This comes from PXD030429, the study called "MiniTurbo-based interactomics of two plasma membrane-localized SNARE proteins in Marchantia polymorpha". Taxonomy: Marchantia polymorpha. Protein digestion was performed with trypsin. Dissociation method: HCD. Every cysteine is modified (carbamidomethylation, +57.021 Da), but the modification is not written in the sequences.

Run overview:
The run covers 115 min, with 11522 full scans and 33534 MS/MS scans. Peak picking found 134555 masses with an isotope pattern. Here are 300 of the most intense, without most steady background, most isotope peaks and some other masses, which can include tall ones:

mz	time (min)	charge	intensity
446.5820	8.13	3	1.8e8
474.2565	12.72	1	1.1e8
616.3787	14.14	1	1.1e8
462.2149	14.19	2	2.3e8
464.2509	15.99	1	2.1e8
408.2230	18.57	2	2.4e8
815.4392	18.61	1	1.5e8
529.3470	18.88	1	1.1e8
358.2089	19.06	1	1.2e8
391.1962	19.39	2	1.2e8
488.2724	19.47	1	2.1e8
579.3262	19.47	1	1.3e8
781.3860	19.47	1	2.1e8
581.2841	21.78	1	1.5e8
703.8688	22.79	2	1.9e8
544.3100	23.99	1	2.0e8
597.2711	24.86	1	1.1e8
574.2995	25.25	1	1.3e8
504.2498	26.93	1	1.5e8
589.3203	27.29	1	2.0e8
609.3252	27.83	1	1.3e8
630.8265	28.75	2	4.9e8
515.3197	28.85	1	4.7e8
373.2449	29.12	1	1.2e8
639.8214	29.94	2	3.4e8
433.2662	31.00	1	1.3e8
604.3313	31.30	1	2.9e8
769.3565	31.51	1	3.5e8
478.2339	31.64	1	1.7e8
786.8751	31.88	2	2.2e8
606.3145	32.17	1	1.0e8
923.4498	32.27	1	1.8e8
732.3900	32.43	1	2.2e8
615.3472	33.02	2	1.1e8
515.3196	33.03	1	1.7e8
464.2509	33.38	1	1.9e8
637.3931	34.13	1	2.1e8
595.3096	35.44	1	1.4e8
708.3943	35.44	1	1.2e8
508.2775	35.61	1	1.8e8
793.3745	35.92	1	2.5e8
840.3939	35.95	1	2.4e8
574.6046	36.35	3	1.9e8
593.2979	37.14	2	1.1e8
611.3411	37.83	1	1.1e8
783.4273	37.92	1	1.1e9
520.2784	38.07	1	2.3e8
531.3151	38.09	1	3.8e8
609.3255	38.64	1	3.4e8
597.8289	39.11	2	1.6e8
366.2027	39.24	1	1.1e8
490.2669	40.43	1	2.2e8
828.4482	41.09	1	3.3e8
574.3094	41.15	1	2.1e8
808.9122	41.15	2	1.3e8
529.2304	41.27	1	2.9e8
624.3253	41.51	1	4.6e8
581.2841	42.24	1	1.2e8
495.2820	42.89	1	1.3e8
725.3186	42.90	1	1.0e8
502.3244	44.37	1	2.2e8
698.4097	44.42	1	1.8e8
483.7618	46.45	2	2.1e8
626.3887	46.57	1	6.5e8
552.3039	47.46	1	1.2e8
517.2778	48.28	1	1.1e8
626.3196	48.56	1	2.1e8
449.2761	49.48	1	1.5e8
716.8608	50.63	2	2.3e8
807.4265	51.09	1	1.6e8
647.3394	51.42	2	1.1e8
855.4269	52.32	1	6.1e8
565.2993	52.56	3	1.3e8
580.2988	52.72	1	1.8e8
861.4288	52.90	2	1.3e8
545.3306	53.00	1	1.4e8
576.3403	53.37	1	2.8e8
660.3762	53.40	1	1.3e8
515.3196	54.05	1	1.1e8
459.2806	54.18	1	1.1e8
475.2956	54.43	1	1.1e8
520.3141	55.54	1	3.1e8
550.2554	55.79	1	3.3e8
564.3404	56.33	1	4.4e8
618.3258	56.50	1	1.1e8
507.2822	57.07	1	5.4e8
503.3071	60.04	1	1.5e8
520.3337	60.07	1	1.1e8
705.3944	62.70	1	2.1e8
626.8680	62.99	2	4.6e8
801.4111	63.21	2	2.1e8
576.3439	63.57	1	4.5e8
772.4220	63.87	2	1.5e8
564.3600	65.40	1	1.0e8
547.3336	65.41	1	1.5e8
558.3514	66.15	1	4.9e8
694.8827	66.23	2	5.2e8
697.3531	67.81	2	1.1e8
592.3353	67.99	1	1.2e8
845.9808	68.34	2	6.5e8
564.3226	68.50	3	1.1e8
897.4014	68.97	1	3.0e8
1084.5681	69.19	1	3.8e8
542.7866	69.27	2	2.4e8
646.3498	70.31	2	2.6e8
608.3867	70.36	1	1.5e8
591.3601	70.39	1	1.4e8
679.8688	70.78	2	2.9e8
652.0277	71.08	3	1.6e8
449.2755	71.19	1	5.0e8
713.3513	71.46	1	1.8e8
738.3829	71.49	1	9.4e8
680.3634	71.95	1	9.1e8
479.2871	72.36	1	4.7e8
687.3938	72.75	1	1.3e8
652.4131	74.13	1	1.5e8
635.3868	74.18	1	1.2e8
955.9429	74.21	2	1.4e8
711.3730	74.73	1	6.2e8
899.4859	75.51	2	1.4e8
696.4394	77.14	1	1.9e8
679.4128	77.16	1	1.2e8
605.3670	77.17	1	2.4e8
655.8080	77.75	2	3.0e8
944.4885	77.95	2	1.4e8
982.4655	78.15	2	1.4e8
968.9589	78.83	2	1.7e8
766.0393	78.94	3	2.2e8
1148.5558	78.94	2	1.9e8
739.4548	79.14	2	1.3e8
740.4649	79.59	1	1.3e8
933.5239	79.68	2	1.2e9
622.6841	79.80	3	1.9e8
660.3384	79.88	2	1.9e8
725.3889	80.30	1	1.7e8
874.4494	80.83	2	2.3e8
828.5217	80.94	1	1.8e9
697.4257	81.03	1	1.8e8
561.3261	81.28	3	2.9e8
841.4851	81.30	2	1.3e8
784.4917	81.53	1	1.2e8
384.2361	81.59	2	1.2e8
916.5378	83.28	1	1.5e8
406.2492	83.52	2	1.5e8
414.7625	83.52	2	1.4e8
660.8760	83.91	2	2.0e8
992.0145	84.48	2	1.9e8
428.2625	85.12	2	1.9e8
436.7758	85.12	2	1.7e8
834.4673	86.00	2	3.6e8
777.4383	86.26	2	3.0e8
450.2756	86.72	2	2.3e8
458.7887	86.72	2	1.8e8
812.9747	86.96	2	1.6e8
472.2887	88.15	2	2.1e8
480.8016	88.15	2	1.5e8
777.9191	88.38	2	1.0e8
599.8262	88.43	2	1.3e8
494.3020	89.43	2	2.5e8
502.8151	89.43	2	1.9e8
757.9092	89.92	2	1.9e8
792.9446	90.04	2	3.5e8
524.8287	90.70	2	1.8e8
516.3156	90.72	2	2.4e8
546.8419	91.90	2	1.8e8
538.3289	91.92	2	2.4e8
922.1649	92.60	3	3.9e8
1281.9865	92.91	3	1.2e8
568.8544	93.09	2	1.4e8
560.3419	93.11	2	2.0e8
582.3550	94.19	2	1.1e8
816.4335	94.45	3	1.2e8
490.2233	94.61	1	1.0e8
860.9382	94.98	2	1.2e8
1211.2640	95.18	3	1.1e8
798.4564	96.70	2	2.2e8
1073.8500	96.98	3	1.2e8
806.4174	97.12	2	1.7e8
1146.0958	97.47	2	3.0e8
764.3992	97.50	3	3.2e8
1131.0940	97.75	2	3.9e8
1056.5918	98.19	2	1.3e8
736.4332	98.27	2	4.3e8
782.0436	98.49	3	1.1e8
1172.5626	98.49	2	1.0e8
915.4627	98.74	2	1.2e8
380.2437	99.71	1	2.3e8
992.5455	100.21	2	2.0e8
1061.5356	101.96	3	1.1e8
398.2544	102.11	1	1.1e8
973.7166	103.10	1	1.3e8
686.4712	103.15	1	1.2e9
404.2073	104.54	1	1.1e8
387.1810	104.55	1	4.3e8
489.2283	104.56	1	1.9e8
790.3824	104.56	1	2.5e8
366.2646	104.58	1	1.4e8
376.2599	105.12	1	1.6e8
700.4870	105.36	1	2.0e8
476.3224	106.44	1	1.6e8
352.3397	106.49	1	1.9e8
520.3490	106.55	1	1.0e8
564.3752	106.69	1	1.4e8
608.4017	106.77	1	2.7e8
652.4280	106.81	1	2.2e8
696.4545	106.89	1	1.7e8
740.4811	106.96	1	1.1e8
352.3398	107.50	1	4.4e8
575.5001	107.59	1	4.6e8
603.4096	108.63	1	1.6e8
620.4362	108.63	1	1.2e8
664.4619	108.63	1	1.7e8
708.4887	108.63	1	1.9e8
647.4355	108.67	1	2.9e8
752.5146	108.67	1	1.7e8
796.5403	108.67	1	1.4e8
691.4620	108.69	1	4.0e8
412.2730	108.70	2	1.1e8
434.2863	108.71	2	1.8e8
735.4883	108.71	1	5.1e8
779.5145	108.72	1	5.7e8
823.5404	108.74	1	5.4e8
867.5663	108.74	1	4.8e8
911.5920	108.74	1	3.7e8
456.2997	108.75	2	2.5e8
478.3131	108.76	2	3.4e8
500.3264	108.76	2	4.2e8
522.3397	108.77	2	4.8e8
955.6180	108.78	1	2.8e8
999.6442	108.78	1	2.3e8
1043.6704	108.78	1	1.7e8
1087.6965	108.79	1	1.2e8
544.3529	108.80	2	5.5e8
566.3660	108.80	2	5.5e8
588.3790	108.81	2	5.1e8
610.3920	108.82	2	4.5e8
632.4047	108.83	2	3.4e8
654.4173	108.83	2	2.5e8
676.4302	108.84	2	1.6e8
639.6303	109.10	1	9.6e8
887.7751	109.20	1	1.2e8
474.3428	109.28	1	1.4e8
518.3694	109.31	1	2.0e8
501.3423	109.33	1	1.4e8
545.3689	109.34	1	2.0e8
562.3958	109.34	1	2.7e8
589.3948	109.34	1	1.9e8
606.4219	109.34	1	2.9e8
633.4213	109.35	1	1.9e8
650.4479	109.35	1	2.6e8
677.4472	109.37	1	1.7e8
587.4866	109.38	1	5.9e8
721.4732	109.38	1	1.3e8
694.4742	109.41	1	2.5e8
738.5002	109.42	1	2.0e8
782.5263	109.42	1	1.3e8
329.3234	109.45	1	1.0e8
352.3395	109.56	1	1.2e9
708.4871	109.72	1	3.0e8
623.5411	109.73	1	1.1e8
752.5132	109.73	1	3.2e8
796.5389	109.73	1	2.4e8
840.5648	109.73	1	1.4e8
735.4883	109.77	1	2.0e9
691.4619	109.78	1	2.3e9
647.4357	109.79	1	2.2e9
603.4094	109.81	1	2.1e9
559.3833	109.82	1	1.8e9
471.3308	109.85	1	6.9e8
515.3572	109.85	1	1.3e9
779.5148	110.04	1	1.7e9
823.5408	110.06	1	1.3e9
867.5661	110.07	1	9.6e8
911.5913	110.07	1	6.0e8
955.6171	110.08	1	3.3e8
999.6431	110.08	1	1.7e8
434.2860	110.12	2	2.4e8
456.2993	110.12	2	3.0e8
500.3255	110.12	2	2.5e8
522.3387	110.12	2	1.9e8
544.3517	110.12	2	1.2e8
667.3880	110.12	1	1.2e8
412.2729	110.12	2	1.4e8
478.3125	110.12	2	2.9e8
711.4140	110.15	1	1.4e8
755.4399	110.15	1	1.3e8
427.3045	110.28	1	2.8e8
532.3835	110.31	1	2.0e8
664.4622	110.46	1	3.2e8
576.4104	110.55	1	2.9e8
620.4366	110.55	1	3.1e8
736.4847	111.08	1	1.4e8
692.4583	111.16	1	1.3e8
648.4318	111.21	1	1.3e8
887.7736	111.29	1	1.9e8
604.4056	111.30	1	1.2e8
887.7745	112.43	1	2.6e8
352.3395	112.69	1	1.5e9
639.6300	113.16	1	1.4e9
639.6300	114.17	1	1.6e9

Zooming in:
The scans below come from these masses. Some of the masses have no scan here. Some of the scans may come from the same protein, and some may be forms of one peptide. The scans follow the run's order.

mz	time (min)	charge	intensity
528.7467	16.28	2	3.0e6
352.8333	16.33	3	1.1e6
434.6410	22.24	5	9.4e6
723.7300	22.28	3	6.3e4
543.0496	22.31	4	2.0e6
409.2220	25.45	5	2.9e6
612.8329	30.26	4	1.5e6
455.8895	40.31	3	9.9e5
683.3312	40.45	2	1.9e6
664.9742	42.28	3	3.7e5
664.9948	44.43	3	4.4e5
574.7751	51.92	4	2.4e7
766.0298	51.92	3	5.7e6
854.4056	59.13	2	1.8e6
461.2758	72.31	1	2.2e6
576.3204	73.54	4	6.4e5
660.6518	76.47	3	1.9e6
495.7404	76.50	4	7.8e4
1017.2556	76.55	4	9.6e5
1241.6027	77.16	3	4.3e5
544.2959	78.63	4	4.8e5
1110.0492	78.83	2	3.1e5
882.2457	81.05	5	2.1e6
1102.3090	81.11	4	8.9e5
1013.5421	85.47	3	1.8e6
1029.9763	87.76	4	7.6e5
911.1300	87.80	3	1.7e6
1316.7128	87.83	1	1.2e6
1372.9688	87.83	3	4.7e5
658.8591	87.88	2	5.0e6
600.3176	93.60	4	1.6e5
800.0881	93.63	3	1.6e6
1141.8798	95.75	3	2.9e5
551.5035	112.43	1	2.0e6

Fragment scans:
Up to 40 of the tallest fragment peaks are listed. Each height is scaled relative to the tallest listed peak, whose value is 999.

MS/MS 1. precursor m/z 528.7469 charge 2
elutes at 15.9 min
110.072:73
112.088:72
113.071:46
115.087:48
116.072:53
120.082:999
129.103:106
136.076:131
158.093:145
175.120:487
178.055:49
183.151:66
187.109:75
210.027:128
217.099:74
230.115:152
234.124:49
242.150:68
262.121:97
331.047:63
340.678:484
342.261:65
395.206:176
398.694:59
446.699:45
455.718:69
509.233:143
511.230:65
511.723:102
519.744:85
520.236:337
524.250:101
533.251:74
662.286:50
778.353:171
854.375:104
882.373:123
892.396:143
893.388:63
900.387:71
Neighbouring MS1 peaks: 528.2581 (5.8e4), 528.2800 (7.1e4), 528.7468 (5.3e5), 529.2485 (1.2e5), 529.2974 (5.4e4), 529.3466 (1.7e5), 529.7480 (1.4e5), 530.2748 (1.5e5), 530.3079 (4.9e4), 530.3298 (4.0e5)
Assigned peaks:
175.120  y1 +R
395.206  y3 +GY
524.250  y4 +E
340.678  y5++ +R
262.121  b2 +FN
533.251  b4 +DR
662.286  b5 +E
882.373  b7 +GY
158.093  y1-NH3
778.353  y6-NH3
892.396  y7-NH3
446.699  y7-NH3++
234.124  a2
519.744  p-H2O++
520.236  p-NH3++
112.088  imm R-NH3
120.082  imm F
136.076  imm Y
Call: FNDREGYR (95%)

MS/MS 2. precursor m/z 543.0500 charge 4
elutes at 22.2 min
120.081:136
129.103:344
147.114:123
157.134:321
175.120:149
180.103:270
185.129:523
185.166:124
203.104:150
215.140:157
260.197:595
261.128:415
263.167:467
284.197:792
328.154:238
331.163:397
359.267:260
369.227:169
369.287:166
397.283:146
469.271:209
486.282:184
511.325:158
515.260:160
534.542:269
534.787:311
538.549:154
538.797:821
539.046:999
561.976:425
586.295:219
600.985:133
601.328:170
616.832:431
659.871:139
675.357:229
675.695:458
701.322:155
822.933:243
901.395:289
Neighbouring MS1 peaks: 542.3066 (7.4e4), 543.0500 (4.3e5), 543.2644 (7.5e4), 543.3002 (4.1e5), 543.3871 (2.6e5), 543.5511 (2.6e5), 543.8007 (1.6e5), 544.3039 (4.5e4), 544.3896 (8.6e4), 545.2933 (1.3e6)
Assigned peaks:
175.120  y1 +R
369.227  y3 +PP
263.167  y4++ +R
616.832  y13++
561.976  y17+++
486.282  b4
469.271  b8++
659.871  b13++
822.933  b17++
600.985  b18+++ +R
538.549  p-H2O++++
538.797  p-NH3++++
539.046  p-NH3++++ isotope
Call: KSNRPPTRPIGGGPGGDRPPR (90%)

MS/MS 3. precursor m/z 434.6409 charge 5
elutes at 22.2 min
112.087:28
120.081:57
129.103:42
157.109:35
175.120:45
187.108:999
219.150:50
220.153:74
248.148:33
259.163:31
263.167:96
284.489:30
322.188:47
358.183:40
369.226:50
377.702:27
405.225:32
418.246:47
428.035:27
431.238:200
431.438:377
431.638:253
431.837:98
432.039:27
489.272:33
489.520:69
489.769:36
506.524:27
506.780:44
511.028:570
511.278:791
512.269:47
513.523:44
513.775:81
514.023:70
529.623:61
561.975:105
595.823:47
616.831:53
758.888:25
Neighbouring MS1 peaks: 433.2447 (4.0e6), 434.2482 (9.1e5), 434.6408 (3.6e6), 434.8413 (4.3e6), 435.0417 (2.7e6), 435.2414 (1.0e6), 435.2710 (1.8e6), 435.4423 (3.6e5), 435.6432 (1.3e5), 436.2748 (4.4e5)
Same neutral mass as scan 2, in a different charge state and at about the same time. Shared peaks include that scan's y1, y3, y4++, y13++ and y17+++.
Assigned peaks:
175.120  y1 +R
369.226  y3 +PP
263.167  y4++ +R
377.702  y7++ +GGD
284.489  y8+++ +P
616.831  y13++
529.623  y16+++ +PTR
561.975  y17+++ +P
157.109  y1-H2O
431.238  p-NH3^5
112.087  imm R-NH3
431.438  p-NH3^5 isotope
431.638  p-NH3^5 2nd isotope
431.837  p-NH3^5 3rd isotope
Call: KSNRPPTRPIGGGPGGDRPPR (90%)

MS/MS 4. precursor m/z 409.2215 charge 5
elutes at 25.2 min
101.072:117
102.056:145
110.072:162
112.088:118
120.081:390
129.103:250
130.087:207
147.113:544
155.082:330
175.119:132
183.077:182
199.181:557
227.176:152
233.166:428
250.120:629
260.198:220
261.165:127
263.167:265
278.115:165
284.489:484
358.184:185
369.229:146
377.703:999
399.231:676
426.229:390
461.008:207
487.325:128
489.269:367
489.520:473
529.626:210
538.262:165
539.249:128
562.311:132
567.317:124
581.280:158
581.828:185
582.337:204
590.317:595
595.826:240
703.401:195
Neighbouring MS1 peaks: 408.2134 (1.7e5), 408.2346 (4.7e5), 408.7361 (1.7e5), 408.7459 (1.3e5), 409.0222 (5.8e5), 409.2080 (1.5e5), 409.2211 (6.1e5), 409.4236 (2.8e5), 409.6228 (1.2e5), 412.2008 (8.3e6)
Assigned peaks:
175.119  y1 +R
369.229  y3 +PP
263.167  y4++ +R
377.703  y7++ +GGD
426.229  y8++ +P
284.489  y8+++
529.626  y16+++
358.184  b3 +SNR
567.317  b11++
595.826  b12++ +G
112.088  imm R-NH3
Call: SNRPPTRPIGGGPGGDRPPR at M+1 (90%)

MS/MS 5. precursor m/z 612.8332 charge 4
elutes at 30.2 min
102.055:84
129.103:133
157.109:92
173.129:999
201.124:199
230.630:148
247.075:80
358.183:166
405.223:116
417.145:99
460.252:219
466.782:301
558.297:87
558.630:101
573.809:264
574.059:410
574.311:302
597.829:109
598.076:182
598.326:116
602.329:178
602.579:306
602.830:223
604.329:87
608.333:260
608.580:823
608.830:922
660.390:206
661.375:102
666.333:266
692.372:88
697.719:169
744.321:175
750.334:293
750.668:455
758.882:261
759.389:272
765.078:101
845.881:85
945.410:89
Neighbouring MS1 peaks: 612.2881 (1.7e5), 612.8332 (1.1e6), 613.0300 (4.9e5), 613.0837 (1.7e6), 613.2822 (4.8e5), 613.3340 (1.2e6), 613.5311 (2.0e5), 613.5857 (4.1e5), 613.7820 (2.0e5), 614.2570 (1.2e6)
Assigned peaks:
466.782  y8++
697.719  y21+++
358.183  b3 +SNR
405.223  b7++
758.882  b16++
558.297  b17+++ +R
157.109  y1-H2O
692.372  b15-H2O++
608.333  p-H2O++++
608.580  p-NH3++++
558.630  b17+++ isotope
608.830  p-NH3++++ isotope
759.389  b16++ isotope
Call: SNRPPTRPIGGGPGGDRPPRGPPR (60%)

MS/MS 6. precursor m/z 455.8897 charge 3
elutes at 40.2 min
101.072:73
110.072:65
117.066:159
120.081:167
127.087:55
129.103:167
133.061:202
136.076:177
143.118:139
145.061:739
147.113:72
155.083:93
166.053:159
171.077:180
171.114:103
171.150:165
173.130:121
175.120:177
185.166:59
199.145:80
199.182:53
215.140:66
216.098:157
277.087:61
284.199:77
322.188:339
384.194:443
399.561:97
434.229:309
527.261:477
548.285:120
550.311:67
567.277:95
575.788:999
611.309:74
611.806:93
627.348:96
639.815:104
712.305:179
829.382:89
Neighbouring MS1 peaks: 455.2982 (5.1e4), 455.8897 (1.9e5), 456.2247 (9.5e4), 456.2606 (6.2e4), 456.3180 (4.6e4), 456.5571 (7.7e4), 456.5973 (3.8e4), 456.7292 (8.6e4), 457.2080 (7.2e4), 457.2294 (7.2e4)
Assigned peaks:
175.120  y1 +R
322.188  y2 +F
548.285  y4 +PE
434.229  y6++ +YR
527.261  y8++ +GE
575.788  y9++ +P
384.194  y9+++
611.309  y10++ +A
639.815  y11++ +G
145.061  b2 +SG
216.098  b3 +A
567.277  y9-NH3++
117.066  a2
127.087  internal PG-CO
155.083  internal PG
120.081  imm F
136.076  imm Y
611.806  y10++ isotope
Call: SGAPGEYRPEFR (99%)

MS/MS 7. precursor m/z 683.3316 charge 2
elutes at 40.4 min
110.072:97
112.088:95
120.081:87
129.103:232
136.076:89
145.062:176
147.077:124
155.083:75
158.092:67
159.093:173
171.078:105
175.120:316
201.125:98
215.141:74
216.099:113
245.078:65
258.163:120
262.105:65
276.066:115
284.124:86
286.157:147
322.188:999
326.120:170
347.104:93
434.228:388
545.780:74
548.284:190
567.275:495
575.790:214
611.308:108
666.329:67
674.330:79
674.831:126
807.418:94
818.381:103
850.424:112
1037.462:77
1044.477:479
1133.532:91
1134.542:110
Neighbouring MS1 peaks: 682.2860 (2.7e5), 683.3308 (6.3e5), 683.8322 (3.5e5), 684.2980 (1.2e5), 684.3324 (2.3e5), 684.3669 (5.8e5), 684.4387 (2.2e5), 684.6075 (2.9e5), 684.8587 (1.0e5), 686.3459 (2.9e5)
The same neutral mass as scan 6, at another charge and at about the same time. Shared peaks include that scan's b2, b3, y1, y2, y4, y6++, y9++ and y10++.
Assigned peaks:
175.120  y1 +R
322.188  y2 +F
548.284  y4 +PE
434.228  y6++ +YR
575.790  y9++ +PGE
611.308  y10++ +A
145.062  b2 +SG
216.099  b3 +A
818.381  b8
1044.477  b10 +PE
158.092  y1-NH3
850.424  y6-NH3
1133.532  y9-NH3
567.275  y9-NH3++
674.330  p-H2O++
155.083  internal PG
284.124  internal PGE
112.088  imm R-NH3
120.081  imm F
136.076  imm Y
674.831  p-H2O++ isotope
1134.542  y9-NH3 isotope
Call: SGAPGEYRPEFR (99%)

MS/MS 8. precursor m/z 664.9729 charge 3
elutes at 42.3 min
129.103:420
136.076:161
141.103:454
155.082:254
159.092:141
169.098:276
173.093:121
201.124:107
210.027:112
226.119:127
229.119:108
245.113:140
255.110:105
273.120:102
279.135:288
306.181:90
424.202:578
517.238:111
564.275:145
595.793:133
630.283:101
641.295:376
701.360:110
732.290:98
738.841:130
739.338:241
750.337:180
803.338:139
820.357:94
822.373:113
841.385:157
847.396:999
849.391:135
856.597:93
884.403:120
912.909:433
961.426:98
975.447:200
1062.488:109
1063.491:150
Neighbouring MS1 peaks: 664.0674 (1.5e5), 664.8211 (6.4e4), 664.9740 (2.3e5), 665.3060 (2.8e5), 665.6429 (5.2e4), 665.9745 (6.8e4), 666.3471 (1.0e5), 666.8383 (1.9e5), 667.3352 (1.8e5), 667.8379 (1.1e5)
Assigned peaks:
245.113  y2 +PE
564.275  y4 +YR
750.337  y6 +GE
847.396  y7 +P
424.202  y7++
975.447  y9 +GA
1062.488  y10 +S
595.793  y11++ +K
738.841  y15++
884.403  y18++ +SGF
912.909  y19++ +G
961.426  y20++ +P
641.295  y20+++
169.098  b2 +AP
226.119  b3 +G
517.238  b6 +SGF
803.338  b10
141.103  a2
155.082  internal PG
136.076  imm Y
Call: APGSGFGGGDKSGAPGEYRPE (99%)

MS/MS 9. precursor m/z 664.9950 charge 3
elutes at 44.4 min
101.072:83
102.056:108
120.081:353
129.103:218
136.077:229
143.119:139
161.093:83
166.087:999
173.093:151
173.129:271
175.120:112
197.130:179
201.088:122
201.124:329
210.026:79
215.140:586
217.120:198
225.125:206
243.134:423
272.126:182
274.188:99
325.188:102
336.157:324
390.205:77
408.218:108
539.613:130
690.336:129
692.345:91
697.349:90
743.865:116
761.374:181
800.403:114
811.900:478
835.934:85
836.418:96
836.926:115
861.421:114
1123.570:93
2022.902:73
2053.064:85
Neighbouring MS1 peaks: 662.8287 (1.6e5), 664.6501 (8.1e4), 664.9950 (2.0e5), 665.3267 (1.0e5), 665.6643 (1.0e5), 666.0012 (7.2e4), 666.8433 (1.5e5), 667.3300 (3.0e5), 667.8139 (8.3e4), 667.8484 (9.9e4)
Assigned peaks:
175.120  y1 +R
274.188  y2 +V
690.336  y6
811.900  y15++
861.421  y16++ +V
201.088  b2 +EA
272.126  b3 +A
761.374  b8
102.056  a1
173.093  a2
Call: EAAVTTSTGDKELTADEVR (90%)

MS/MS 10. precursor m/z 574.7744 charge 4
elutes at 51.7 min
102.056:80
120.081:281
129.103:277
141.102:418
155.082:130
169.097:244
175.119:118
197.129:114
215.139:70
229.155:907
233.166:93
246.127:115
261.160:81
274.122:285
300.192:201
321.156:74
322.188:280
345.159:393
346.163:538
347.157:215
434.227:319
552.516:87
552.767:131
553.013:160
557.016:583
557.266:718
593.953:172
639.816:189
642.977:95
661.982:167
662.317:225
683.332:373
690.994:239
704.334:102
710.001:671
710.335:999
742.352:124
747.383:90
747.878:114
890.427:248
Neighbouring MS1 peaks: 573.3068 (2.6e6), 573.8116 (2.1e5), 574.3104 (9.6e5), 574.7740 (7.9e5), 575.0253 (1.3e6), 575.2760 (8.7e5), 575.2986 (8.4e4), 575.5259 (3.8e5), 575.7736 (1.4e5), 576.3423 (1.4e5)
Compared with scan 8, the neutral mass is about 303.17 Da heavier. The peaks in common include scan 8's b2. Moved by the same mass, divided by the ion's charge: that scan's y11++ to 747.383 (y13++ here), y15++ to 890.427 (y17++ here), y20+++ to 742.352 (y22+++ here).
Assigned peaks:
175.119  y1 +R
322.188  y2 +F
434.227  y6++
639.816  y11++
683.332  y12++ +S
747.383  y13++ +K
890.427  y17++
593.953  y17+++
642.977  y18+++ +F
661.982  y19+++ +G
690.994  y20+++ +S
710.001  y21+++ +G
742.352  y22+++ +P
557.016  y22++++
169.097  b2 +AP
141.102  a2
102.056  imm E
120.081  imm F
557.266  y22++++ isotope
662.317  y19+++ isotope
710.335  y21+++ isotope
Call: APGSGFGGGDKSGAPGEYRPEFR (99%)

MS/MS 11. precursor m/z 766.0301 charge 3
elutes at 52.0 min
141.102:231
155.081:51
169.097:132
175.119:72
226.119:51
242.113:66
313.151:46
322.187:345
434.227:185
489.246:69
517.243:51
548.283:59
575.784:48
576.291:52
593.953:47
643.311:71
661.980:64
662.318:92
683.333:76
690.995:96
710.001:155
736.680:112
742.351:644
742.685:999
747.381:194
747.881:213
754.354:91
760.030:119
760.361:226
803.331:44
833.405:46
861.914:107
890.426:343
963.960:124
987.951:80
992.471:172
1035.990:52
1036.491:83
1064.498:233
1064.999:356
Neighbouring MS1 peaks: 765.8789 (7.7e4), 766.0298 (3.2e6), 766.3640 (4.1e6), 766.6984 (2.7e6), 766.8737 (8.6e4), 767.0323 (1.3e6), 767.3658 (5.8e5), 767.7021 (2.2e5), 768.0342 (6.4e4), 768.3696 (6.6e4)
Same neutral mass as scan 10, at another charge and at about the same time. Recurring here: scan 10's y2, y6++, y12++, y13++, y17++, y20+++, y21+++ and y22+++.
Assigned peaks:
175.119  y1 +R
322.187  y2 +F
548.283  y4 +PE
434.227  y6++ +YR
575.784  y9++ +PGE
683.333  y12++ +SGA
747.381  y13++ +K
833.405  y15++ +GD
861.914  y16++ +G
890.426  y17++ +G
963.960  y18++ +F
992.471  y19++ +G
1035.990  y20++ +S
690.995  y20+++
1064.498  y21++ +G
710.001  y21+++
742.351  y22+++ +P
169.097  b2 +AP
226.119  b3 +G
313.151  b4 +S
517.243  b6 +GF
803.331  b10
987.951  b21++
1036.491  y8-NH3
141.102  a2
489.246  a6
760.030  p-H2O+++
760.361  p-NH3+++
155.081  internal PG
242.113  internal PGS
576.291  y9++ isotope
742.685  y22+++ isotope
747.881  y13++ isotope
1064.999  y21++ isotope
Call: APGSGFGGGDKSGAPGEYRPEFR (99%)

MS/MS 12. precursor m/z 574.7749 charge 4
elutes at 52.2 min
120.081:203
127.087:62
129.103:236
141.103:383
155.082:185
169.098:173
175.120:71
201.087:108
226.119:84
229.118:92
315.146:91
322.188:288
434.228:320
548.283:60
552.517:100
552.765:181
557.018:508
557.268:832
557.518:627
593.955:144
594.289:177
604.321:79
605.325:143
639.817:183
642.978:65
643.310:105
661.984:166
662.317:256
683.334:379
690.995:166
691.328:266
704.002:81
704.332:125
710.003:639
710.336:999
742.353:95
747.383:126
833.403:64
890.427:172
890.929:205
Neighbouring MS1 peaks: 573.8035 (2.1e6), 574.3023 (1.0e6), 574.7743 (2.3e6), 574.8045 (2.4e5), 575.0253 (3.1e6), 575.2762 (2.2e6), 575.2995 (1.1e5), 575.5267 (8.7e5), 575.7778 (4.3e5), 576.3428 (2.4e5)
Same precursor as scan 10. Shared peaks include scan 10's y17++, y17+++, y18+++, y19+++, y20+++, y21+++, y22+++ and y22++++.
Assigned peaks:
175.120  y1 +R
322.188  y2 +F
548.283  y4 +PE
434.228  y6++ +YR
639.817  y11++
683.334  y12++ +S
747.383  y13++ +K
833.403  y15++ +GD
890.427  y17++ +GG
593.955  y17+++
642.978  y18+++ +F
661.984  y19+++ +G
690.995  y20+++ +S
710.003  y21+++ +G
742.353  y22+++ +P
557.018  y22++++
169.098  b2 +AP
226.119  b3 +G
141.103  a2
127.087  internal PG-CO
155.082  internal PG
120.081  imm F
557.268  y22++++ isotope
557.518  y22++++ 2nd isotope
594.289  y17+++ isotope
643.310  y18+++ isotope
662.317  y19+++ isotope
691.328  y20+++ isotope
710.336  y21+++ isotope
890.929  y17++ isotope
Call: APGSGFGGGDKSGAPGEYRPEFR (99%)

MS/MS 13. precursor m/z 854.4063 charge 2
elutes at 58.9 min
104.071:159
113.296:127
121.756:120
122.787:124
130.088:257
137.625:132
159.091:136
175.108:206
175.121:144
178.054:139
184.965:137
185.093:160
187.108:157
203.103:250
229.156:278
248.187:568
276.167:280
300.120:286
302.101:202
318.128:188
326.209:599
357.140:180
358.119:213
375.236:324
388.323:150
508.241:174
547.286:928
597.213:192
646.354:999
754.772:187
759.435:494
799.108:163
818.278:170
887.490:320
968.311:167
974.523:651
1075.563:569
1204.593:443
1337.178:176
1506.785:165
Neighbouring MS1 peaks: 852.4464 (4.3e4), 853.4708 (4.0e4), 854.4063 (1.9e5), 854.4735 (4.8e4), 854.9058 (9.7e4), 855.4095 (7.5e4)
Assigned peaks:
175.121  y1 +R
276.167  y2 +T
375.236  y3 +V
547.286  y5 +GD
646.354  y6 +V
759.435  y7 +I
887.490  y8 +Q
974.523  y9 +S
1075.563  y10 +T
203.103  b2 +TT
318.128  b3 +D
185.093  b2-H2O
300.120  b3-H2O
357.140  b4-H2O
175.108  a2
302.101  internal DGE
Call: TTDGEETSQIVGDVTR (99%)

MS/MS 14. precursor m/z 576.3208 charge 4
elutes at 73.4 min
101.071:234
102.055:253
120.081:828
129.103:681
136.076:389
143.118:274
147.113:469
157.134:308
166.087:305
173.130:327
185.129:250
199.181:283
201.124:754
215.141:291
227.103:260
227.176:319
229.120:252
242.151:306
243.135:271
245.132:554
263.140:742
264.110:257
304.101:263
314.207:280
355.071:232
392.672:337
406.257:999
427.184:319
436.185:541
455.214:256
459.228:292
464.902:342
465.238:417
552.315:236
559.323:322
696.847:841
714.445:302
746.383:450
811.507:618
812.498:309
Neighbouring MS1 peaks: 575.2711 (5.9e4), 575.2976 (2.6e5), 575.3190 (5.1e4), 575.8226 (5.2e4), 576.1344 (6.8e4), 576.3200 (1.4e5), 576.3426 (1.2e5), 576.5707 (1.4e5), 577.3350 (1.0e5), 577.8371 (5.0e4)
Assigned peaks:
147.113  y1 +K
714.445  y6
811.507  y7 +P
406.257  y7++
696.847  b12++
464.902  b12+++
746.383  b13++ +V
129.103  y1-H2O
227.103  b2-NH3
455.214  internal PEID
552.315  internal PNLQV
101.071  imm Q
102.055  imm E
120.081  imm F
465.238  b12+++ isotope
Call: KDFNAPKHPEIDVPNLQVIK (60%)

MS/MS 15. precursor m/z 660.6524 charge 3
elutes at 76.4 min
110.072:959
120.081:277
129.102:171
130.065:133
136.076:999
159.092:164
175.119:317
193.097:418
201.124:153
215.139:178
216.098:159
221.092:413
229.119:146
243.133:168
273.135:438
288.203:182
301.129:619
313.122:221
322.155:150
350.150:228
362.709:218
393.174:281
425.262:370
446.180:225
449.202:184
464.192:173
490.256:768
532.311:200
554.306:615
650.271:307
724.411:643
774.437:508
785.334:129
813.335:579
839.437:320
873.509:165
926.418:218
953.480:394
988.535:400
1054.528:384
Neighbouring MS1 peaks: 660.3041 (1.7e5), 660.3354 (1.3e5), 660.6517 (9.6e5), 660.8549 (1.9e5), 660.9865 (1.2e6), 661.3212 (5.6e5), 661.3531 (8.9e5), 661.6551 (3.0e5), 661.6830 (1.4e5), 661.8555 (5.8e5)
Assigned peaks:
175.119  y1 +R
288.203  y2 +L
425.262  y3 +H
554.306  y4 +E
724.411  y6 +GI
362.709  y6++
839.437  y7 +D
953.480  y8 +N
1054.528  y9 +T
301.129  b2 +HY
464.192  b3 +Y
650.271  b4 +W
813.335  b5 +Y
926.418  b6 +L
446.180  b3-H2O
273.135  a2
215.139  internal LT
216.098  internal TN
243.133  internal IE
322.155  internal YW-CO
350.150  internal YW
110.072  imm H
136.076  imm Y
159.092  imm W
Call: HYYWYLTNDGIEHLR (99%)

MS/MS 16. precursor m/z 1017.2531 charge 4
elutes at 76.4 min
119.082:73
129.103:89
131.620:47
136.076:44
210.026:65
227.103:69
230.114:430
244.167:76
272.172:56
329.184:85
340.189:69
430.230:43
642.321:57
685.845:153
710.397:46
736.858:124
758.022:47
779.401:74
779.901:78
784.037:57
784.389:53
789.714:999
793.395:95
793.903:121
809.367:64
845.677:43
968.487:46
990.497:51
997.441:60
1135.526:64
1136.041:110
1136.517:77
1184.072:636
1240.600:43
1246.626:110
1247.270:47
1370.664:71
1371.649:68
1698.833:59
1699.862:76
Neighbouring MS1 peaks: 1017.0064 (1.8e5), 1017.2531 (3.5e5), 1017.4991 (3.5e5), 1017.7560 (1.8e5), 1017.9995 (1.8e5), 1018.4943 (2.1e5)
Assigned peaks:
244.167  y2 +PK
1370.664  y13
685.845  y13++
1135.526  y21++
1184.072  y22++ +P
789.714  y22+++
1240.600  y23++ +I
230.114  b2 +TQ
329.184  b3 +V
430.230  b4 +T
1246.626  b11
736.858  b13++ +PE
793.395  b14++ +I
129.103  y1-H2O
642.321  y6-H2O
784.389  b14-H2O++
227.103  internal EP
340.189  internal PEI
793.903  b14++ isotope
Call: TQVTSTLEEKEPEIIPPQEEIDSTPGGEEIKEEASPK at M+1 (90%)

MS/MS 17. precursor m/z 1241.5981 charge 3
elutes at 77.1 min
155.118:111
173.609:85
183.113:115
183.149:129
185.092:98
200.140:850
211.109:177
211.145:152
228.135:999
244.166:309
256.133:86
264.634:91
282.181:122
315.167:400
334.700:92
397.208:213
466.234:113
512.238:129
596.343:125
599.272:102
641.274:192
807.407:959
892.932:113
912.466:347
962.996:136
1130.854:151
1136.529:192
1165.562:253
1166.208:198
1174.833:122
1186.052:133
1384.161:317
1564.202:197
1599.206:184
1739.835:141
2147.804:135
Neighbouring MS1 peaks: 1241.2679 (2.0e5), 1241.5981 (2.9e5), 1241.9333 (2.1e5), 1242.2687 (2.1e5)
Assigned peaks:
244.166  y2 +PK
807.407  y15++
912.466  y17++ +PL
962.996  y18++ +T
1165.562  y33+++
228.135  b2 +NI
315.167  b3 +S
596.343  b6 +PLA
1739.835  b33++
211.109  b2-NH3
200.140  a2
183.149  internal PL-CO
185.092  internal SP
211.145  internal PL
282.181  internal PLA
397.208  internal PLAD
512.238  internal PLADD
Call: NISPLADDEPADISTEETPLPGTQVTSSPEEKEPK at M+1 (60%)

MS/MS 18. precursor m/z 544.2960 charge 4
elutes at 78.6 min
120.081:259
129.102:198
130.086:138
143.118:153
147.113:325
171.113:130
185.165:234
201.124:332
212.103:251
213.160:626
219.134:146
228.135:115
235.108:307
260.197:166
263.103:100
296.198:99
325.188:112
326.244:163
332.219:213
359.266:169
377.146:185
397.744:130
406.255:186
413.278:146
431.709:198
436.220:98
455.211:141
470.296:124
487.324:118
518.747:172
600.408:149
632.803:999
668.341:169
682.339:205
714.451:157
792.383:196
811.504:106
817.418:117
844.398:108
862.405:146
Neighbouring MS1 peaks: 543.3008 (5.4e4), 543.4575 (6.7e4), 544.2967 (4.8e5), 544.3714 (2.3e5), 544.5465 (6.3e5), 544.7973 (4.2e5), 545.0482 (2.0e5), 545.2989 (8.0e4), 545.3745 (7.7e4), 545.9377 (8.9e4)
Assigned peaks:
147.113  y1 +K
260.197  y2 +I
359.266  y3 +V
487.324  y4 +Q
600.408  y5 +L
714.451  y6 +N
811.504  y7 +P
406.255  y7++
263.103  b2 +DF
377.146  b3 +N
518.747  b9++
632.803  b11++ +ID
682.339  b12++ +V
129.102  y1-H2O
130.086  y1-NH3
470.296  y4-NH3
397.744  y7-NH3++
792.383  b7-H2O
235.108  a2
185.165  internal VI-CO
212.103  internal PN
213.160  internal VI
228.135  internal NL
325.188  internal PNL
455.211  internal PEID
120.081  imm F
Call: DFNAPKHPEIDVPNLQVIK (99%)

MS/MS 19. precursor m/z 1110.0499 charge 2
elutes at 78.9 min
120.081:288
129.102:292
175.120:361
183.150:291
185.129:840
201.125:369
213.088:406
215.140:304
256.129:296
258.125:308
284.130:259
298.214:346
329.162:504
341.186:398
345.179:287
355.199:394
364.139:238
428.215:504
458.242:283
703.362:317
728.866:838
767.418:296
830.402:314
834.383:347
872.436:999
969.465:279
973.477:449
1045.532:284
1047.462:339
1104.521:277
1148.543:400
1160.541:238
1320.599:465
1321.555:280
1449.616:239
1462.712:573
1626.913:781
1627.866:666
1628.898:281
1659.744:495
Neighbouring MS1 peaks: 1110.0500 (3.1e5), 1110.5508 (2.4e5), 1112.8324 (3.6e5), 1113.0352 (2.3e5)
Assigned peaks:
872.436  y8
973.477  y9 +T
1104.521  y10 +M
1320.599  y12 +SE
1449.616  y13 +E
830.402  y15++ +PI
185.129  b2 +IA
298.214  b3 +I
129.102  y1-H2O
201.125  y2-NH3
Call: IAISSSPIESEMTPDEALEAK at M+1 (90%)

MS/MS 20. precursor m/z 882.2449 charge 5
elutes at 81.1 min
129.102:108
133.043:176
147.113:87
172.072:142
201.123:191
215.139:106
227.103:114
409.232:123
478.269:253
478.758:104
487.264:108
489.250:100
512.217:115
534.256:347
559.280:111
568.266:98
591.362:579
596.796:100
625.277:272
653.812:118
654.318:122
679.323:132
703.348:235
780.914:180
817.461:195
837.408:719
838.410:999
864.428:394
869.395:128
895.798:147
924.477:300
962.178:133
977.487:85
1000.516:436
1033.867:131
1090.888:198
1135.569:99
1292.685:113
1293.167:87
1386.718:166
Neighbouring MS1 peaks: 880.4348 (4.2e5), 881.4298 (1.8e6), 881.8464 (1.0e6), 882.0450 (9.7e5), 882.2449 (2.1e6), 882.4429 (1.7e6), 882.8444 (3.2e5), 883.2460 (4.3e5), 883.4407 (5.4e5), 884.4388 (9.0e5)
Assigned peaks:
147.113  y1 +K
780.914  y13++
924.477  y24+++
962.178  y25+++ +I
1000.516  y26+++ +D
478.269  b5
591.362  b6 +L
817.461  b8 +PE
409.232  b8++
977.487  b9 +C
489.250  b9++
1135.569  b11 +SA
596.796  b12++ +G
653.812  b13++ +N
703.348  b14++ +V
129.102  y1-H2O
559.280  b11-H2O++
133.043  imm C(cam)
654.318  b13++ isotope
Call: LGAHVLPECSAGNVDISTSDLELEAKHPEEPKEDIISYIK at M+3 (85%)

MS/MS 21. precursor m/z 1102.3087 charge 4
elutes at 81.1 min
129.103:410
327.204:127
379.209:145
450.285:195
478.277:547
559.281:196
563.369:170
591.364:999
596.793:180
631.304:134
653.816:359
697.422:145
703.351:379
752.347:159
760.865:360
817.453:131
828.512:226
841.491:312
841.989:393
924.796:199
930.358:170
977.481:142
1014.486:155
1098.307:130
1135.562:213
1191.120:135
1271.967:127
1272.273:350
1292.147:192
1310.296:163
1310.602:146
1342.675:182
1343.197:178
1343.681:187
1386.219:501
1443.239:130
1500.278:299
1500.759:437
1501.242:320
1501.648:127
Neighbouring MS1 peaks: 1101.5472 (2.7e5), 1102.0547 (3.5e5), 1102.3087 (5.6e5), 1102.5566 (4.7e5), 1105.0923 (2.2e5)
Assigned peaks:
1191.120  y20++
1292.147  y22++ +SD
1342.675  y23++ +T
1386.219  y24++ +S
1500.278  y26++ +DI
1271.967  y34+++
379.209  b4
478.277  b5 +V
591.364  b6 +L
817.453  b8 +PE
977.481  b9 +C
1135.562  b11 +SA
596.793  b12++ +G
653.816  b13++ +N
703.351  b14++ +V
760.865  b15++ +D
129.103  y1-H2O
559.281  b11-H2O++
752.347  b15-NH3++
450.285  a5
563.369  a6
Call: LGAHVLPECSAGNVDISTSDLELEAKHPEEPKEDIISYIK at M+2 (90%)

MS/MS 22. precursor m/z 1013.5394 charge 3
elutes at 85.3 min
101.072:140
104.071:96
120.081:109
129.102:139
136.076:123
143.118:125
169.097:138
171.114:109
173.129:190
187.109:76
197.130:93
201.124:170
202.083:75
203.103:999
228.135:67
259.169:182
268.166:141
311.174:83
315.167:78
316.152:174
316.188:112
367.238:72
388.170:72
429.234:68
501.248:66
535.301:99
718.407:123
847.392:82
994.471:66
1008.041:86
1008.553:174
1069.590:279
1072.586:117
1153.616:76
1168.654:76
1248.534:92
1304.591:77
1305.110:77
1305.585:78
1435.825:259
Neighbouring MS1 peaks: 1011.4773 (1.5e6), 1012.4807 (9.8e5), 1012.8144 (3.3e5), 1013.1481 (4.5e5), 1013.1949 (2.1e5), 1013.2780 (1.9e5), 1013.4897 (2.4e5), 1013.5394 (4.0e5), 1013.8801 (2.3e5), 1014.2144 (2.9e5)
Assigned peaks:
1069.590  y10
535.301  y10++
1168.654  y11 +V
1435.825  y14 +PAV
718.407  y14++
201.124  b2 +TV
316.152  b3 +D
429.234  b4 +I
129.102  y1-H2O
173.129  a2
268.166  internal PAV
316.188  internal ITT
367.238  internal PAVV
Call: TVDITTTSSEGEGVLIPAVVPVVGESPKEK (60%)

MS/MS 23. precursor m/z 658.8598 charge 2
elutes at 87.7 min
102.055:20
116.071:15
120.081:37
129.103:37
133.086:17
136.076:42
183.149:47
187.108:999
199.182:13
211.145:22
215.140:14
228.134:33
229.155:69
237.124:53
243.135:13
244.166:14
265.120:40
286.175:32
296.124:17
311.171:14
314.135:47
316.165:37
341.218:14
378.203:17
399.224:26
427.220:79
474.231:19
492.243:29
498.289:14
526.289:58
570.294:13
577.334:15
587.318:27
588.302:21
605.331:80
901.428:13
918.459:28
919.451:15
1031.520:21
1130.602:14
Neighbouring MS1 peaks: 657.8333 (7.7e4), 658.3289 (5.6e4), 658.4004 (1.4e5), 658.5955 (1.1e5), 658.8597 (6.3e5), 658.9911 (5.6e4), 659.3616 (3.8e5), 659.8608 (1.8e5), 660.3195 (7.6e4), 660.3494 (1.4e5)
Assigned peaks:
187.108  y2 +PA
286.175  y3 +V
265.120  b2 +TY
378.203  b3 +L
492.243  b4 +N
605.331  b5 +L
918.459  b8 +PSE
1031.520  b9 +I
1130.602  b10 +V
474.231  b4-H2O
587.318  b5-H2O
588.302  b5-NH3
901.428  b8-NH3
237.124  a2
577.334  a5
183.149  internal LP-CO
211.145  internal LP
215.140  internal EI-CO
228.134  internal LN
243.135  internal EI
296.124  internal PSE-H2O
314.135  internal PSE
341.218  internal LNL
427.220  internal LPSE
526.289  internal PSEIV
102.055  imm E
136.076  imm Y
Call: TYLNLPSEIVPA (99%)

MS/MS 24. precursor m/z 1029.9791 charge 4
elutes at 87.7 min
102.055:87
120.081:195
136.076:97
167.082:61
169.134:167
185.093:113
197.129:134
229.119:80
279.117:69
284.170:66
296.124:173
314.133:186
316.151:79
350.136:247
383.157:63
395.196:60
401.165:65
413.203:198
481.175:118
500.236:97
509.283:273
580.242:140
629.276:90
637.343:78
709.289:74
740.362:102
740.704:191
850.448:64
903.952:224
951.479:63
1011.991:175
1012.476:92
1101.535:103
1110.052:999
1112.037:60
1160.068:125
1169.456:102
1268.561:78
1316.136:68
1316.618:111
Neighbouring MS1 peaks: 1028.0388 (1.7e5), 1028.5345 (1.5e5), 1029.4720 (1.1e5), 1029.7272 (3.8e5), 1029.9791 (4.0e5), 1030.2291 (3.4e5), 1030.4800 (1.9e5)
Assigned peaks:
284.170  y2 +HK
509.283  y4 +PQ
637.343  y5 +Q
850.448  y7 +NV
903.952  y16++
1011.991  y18++ +SE
1110.052  y20++ +PV
740.362  y20+++
1316.136  y24++
350.136  b3 +SDF
481.175  b4 +M
580.242  b5 +V
709.289  b6 +E
1169.456  b10
1101.535  y20-NH3++
167.082  internal SP-H2O
169.134  internal VP-CO
185.093  internal SP
197.129  internal VP
229.119  internal VE
279.117  internal FM
296.124  internal ESP-H2O
314.133  internal ESP
316.151  internal VES
401.165  internal ESPS
413.203  internal VESP
500.236  internal PSSVE
102.055  imm E
120.081  imm F
740.704  y20+++ isotope
Call: SDFMVEMEAEVESPSEVPVSEPSSVEQEVTNVQPQHK at M+2 (90%)

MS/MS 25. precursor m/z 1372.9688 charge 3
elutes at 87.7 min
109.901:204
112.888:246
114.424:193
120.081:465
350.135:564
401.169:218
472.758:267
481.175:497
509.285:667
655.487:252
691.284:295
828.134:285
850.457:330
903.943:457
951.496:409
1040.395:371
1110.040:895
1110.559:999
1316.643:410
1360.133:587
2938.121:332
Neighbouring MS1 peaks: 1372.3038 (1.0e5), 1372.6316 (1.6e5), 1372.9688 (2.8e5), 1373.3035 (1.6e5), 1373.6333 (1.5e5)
Assigned peaks:
509.285  y4
850.457  y7 +NVQ
951.496  y8 +T
903.943  y16++
1110.040  y20++
350.135  b3 +SDF
481.175  b4 +M
1040.395  b9
691.284  b6-H2O
120.081  imm F
Call: SDFMVEMEAEVESPSEVPVSEPSSVEQEVTNVQPQHK at M+2 (60%)

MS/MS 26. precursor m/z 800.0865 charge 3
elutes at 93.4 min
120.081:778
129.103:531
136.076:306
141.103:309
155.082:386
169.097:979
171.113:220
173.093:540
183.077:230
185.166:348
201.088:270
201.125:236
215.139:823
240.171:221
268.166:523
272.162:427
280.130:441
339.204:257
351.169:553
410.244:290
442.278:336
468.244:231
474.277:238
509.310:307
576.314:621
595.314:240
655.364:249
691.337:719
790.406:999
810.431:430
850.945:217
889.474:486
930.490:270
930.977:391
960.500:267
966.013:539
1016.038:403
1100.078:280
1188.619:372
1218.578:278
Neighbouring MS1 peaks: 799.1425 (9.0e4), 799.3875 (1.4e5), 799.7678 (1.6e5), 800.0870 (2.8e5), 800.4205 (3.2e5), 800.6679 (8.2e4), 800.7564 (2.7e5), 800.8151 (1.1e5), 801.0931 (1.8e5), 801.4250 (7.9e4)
Assigned peaks:
576.314  y5
691.337  y6 +D
790.406  y7 +V
889.474  y8 +V
960.500  y9 +A
1218.578  y11 +EE
930.490  y17++
966.013  y18++ +A
201.088  b2 +EA
468.244  b5 +PAV
655.364  b13++
183.077  b2-H2O
280.130  b3-H2O
351.169  b4-H2O
173.093  a2
141.103  internal AP-CO
169.097  internal AP
171.113  internal AV
201.125  internal SL
268.166  internal PAV
339.204  internal APAV
509.310  internal PAVAAV
Call: EAPAVAAVETKIEEAVVDNSLSR (90%)

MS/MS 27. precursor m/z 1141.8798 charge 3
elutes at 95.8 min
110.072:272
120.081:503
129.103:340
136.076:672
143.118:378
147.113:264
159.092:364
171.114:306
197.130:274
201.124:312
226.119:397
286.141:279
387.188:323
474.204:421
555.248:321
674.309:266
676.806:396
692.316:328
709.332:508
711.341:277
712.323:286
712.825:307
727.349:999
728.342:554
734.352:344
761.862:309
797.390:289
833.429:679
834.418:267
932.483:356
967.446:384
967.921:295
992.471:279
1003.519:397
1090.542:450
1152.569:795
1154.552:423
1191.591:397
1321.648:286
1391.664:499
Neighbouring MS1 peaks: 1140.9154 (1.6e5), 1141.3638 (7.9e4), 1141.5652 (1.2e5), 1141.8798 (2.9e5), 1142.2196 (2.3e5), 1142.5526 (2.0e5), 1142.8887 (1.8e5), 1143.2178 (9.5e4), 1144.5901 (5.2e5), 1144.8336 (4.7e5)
Assigned peaks:
147.113  y1 +K
734.352  y6
833.429  y7 +V
932.483  y8 +V
1003.519  y9 +A
1090.542  y10 +S
1191.591  y11 +T
1391.664  y13 +AE
967.446  b19++
129.103  y1-H2O
Call: ASTADEEVTSTIVKDEAADVAETSAVVEDLTEK (90%)

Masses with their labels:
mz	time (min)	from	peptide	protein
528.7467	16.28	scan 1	FNDREGYR	Plectin/eS10 N-terminal domain-containing protein (A0A176WA08)
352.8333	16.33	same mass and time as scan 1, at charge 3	FNDREGYR	Plectin/eS10 N-terminal domain-containing protein (A0A176WA08)
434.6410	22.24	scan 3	KSNRPPTRPIGGGPGGDRPPR	Plectin/eS10 N-terminal domain-containing protein (A0A176WA08)
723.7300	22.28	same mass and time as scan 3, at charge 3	KSNRPPTRPIGGGPGGDRPPR	Plectin/eS10 N-terminal domain-containing protein (A0A176WA08)
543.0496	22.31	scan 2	KSNRPPTRPIGGGPGGDRPPR	Plectin/eS10 N-terminal domain-containing protein (A0A176WA08)
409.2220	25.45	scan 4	SNRPPTRPIGGGPGGDRPPR at M+1	Plectin/eS10 N-terminal domain-containing protein (A0A176WA08)
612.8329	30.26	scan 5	SNRPPTRPIGGGPGGDRPPRGPPR (uncertain)	Plectin/eS10 N-terminal domain-containing protein (A0A176WA08), if the peptide is right
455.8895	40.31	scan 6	SGAPGEYRPEFR	Plectin/eS10 N-terminal domain-containing protein (A0A176WA08)
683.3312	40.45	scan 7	SGAPGEYRPEFR	Plectin/eS10 N-terminal domain-containing protein (A0A176WA08)
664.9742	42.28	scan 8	APGSGFGGGDKSGAPGEYRPE	Plectin/eS10 N-terminal domain-containing protein (A0A176WA08)
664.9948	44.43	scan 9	EAAVTTSTGDKELTADEVR	Uncharacterized protein (A0A176VQ56)
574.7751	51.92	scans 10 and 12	APGSGFGGGDKSGAPGEYRPEFR	Plectin/eS10 N-terminal domain-containing protein (A0A176WA08)
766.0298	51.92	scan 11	APGSGFGGGDKSGAPGEYRPEFR	Plectin/eS10 N-terminal domain-containing protein (A0A176WA08)
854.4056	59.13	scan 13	TTDGEETSQIVGDVTR	Uncharacterized protein (A0A176VQ56)
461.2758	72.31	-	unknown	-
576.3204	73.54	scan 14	KDFNAPKHPEIDVPNLQVIK (uncertain)	Plectin/eS10 N-terminal domain-containing protein (A0A176WA08), if the peptide is right
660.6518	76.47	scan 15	HYYWYLTNDGIEHLR	Plectin/eS10 N-terminal domain-containing protein (A0A176WA08)
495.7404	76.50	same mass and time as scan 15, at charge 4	HYYWYLTNDGIEHLR	Plectin/eS10 N-terminal domain-containing protein (A0A176WA08)
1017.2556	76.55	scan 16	TQVTSTLEEKEPEIIPPQEEIDSTPGGEEIKEEASPK at M+1	Uncharacterized protein (A0A176VQ56)
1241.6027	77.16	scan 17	NISPLADDEPADISTEETPLPGTQVTSSPEEKEPK at M+1 (uncertain)	Uncharacterized protein (A0A176VQ56), if the peptide is right
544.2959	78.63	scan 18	DFNAPKHPEIDVPNLQVIK	Plectin/eS10 N-terminal domain-containing protein (A0A176WA08)
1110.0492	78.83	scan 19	IAISSSPIESEMTPDEALEAK at M+1	Uncharacterized protein (A0A176VQ56)
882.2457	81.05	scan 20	LGAHVLPECSAGNVDISTSDLELEAKHPEEPKEDIISYIK at M+3	Uncharacterized protein (A0A176VQ56)
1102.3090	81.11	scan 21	LGAHVLPECSAGNVDISTSDLELEAKHPEEPKEDIISYIK at M+2	Uncharacterized protein (A0A176VQ56)
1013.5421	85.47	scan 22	TVDITTTSSEGEGVLIPAVVPVVGESPKEK (uncertain)	Uncharacterized protein (A0A176VQ56), if the peptide is right
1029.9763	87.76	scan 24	SDFMVEMEAEVESPSEVPVSEPSSVEQEVTNVQPQHK at M+2	Uncharacterized protein (A0A176VQ56)
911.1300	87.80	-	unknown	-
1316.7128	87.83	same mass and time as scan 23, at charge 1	TYLNLPSEIVPA	Plectin/eS10 N-terminal domain-containing protein (A0A176WA08)
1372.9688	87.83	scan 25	SDFMVEMEAEVESPSEVPVSEPSSVEQEVTNVQPQHK at M+2 (uncertain)	Uncharacterized protein (A0A176VQ56), if the peptide is right
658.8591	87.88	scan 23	TYLNLPSEIVPA	Plectin/eS10 N-terminal domain-containing protein (A0A176WA08)
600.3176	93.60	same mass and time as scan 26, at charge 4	EAPAVAAVETKIEEAVVDNSLSR	Uncharacterized protein (A0A176VQ56)
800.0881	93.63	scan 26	EAPAVAAVETKIEEAVVDNSLSR	Uncharacterized protein (A0A176VQ56)
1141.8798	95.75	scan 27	ASTADEEVTSTIVKDEAADVAETSAVVEDLTEK	Uncharacterized protein (A0A176VQ56)
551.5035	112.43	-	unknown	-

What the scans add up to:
- Scans 1, 2, 3, 4, 6, 7, 8, 10, 11, 12, 15, 18 and 23: 9 peptides of Plectin/eS10 N-terminal domain-containing protein (AXG93_773s1910, A0A176WA08). These scans cover residues 37-55, 74-100, 104-124, 136-143 and 149-171 of its 204 residues. Scans 5 and 14 may belong here too.
- Scans 9, 13, 16, 19, 20, 21, 24, 26 and 27: 8 peptides of Uncharacterized protein (AXG93_2381s1380, A0A176VQ56). These scans cover residues 191-211, 3190-3208, 3606-3642, 3907-3939, 3943-3981 and 4142-4218 of its 4266 residues. Scans 17, 22 and 25 may belong here too.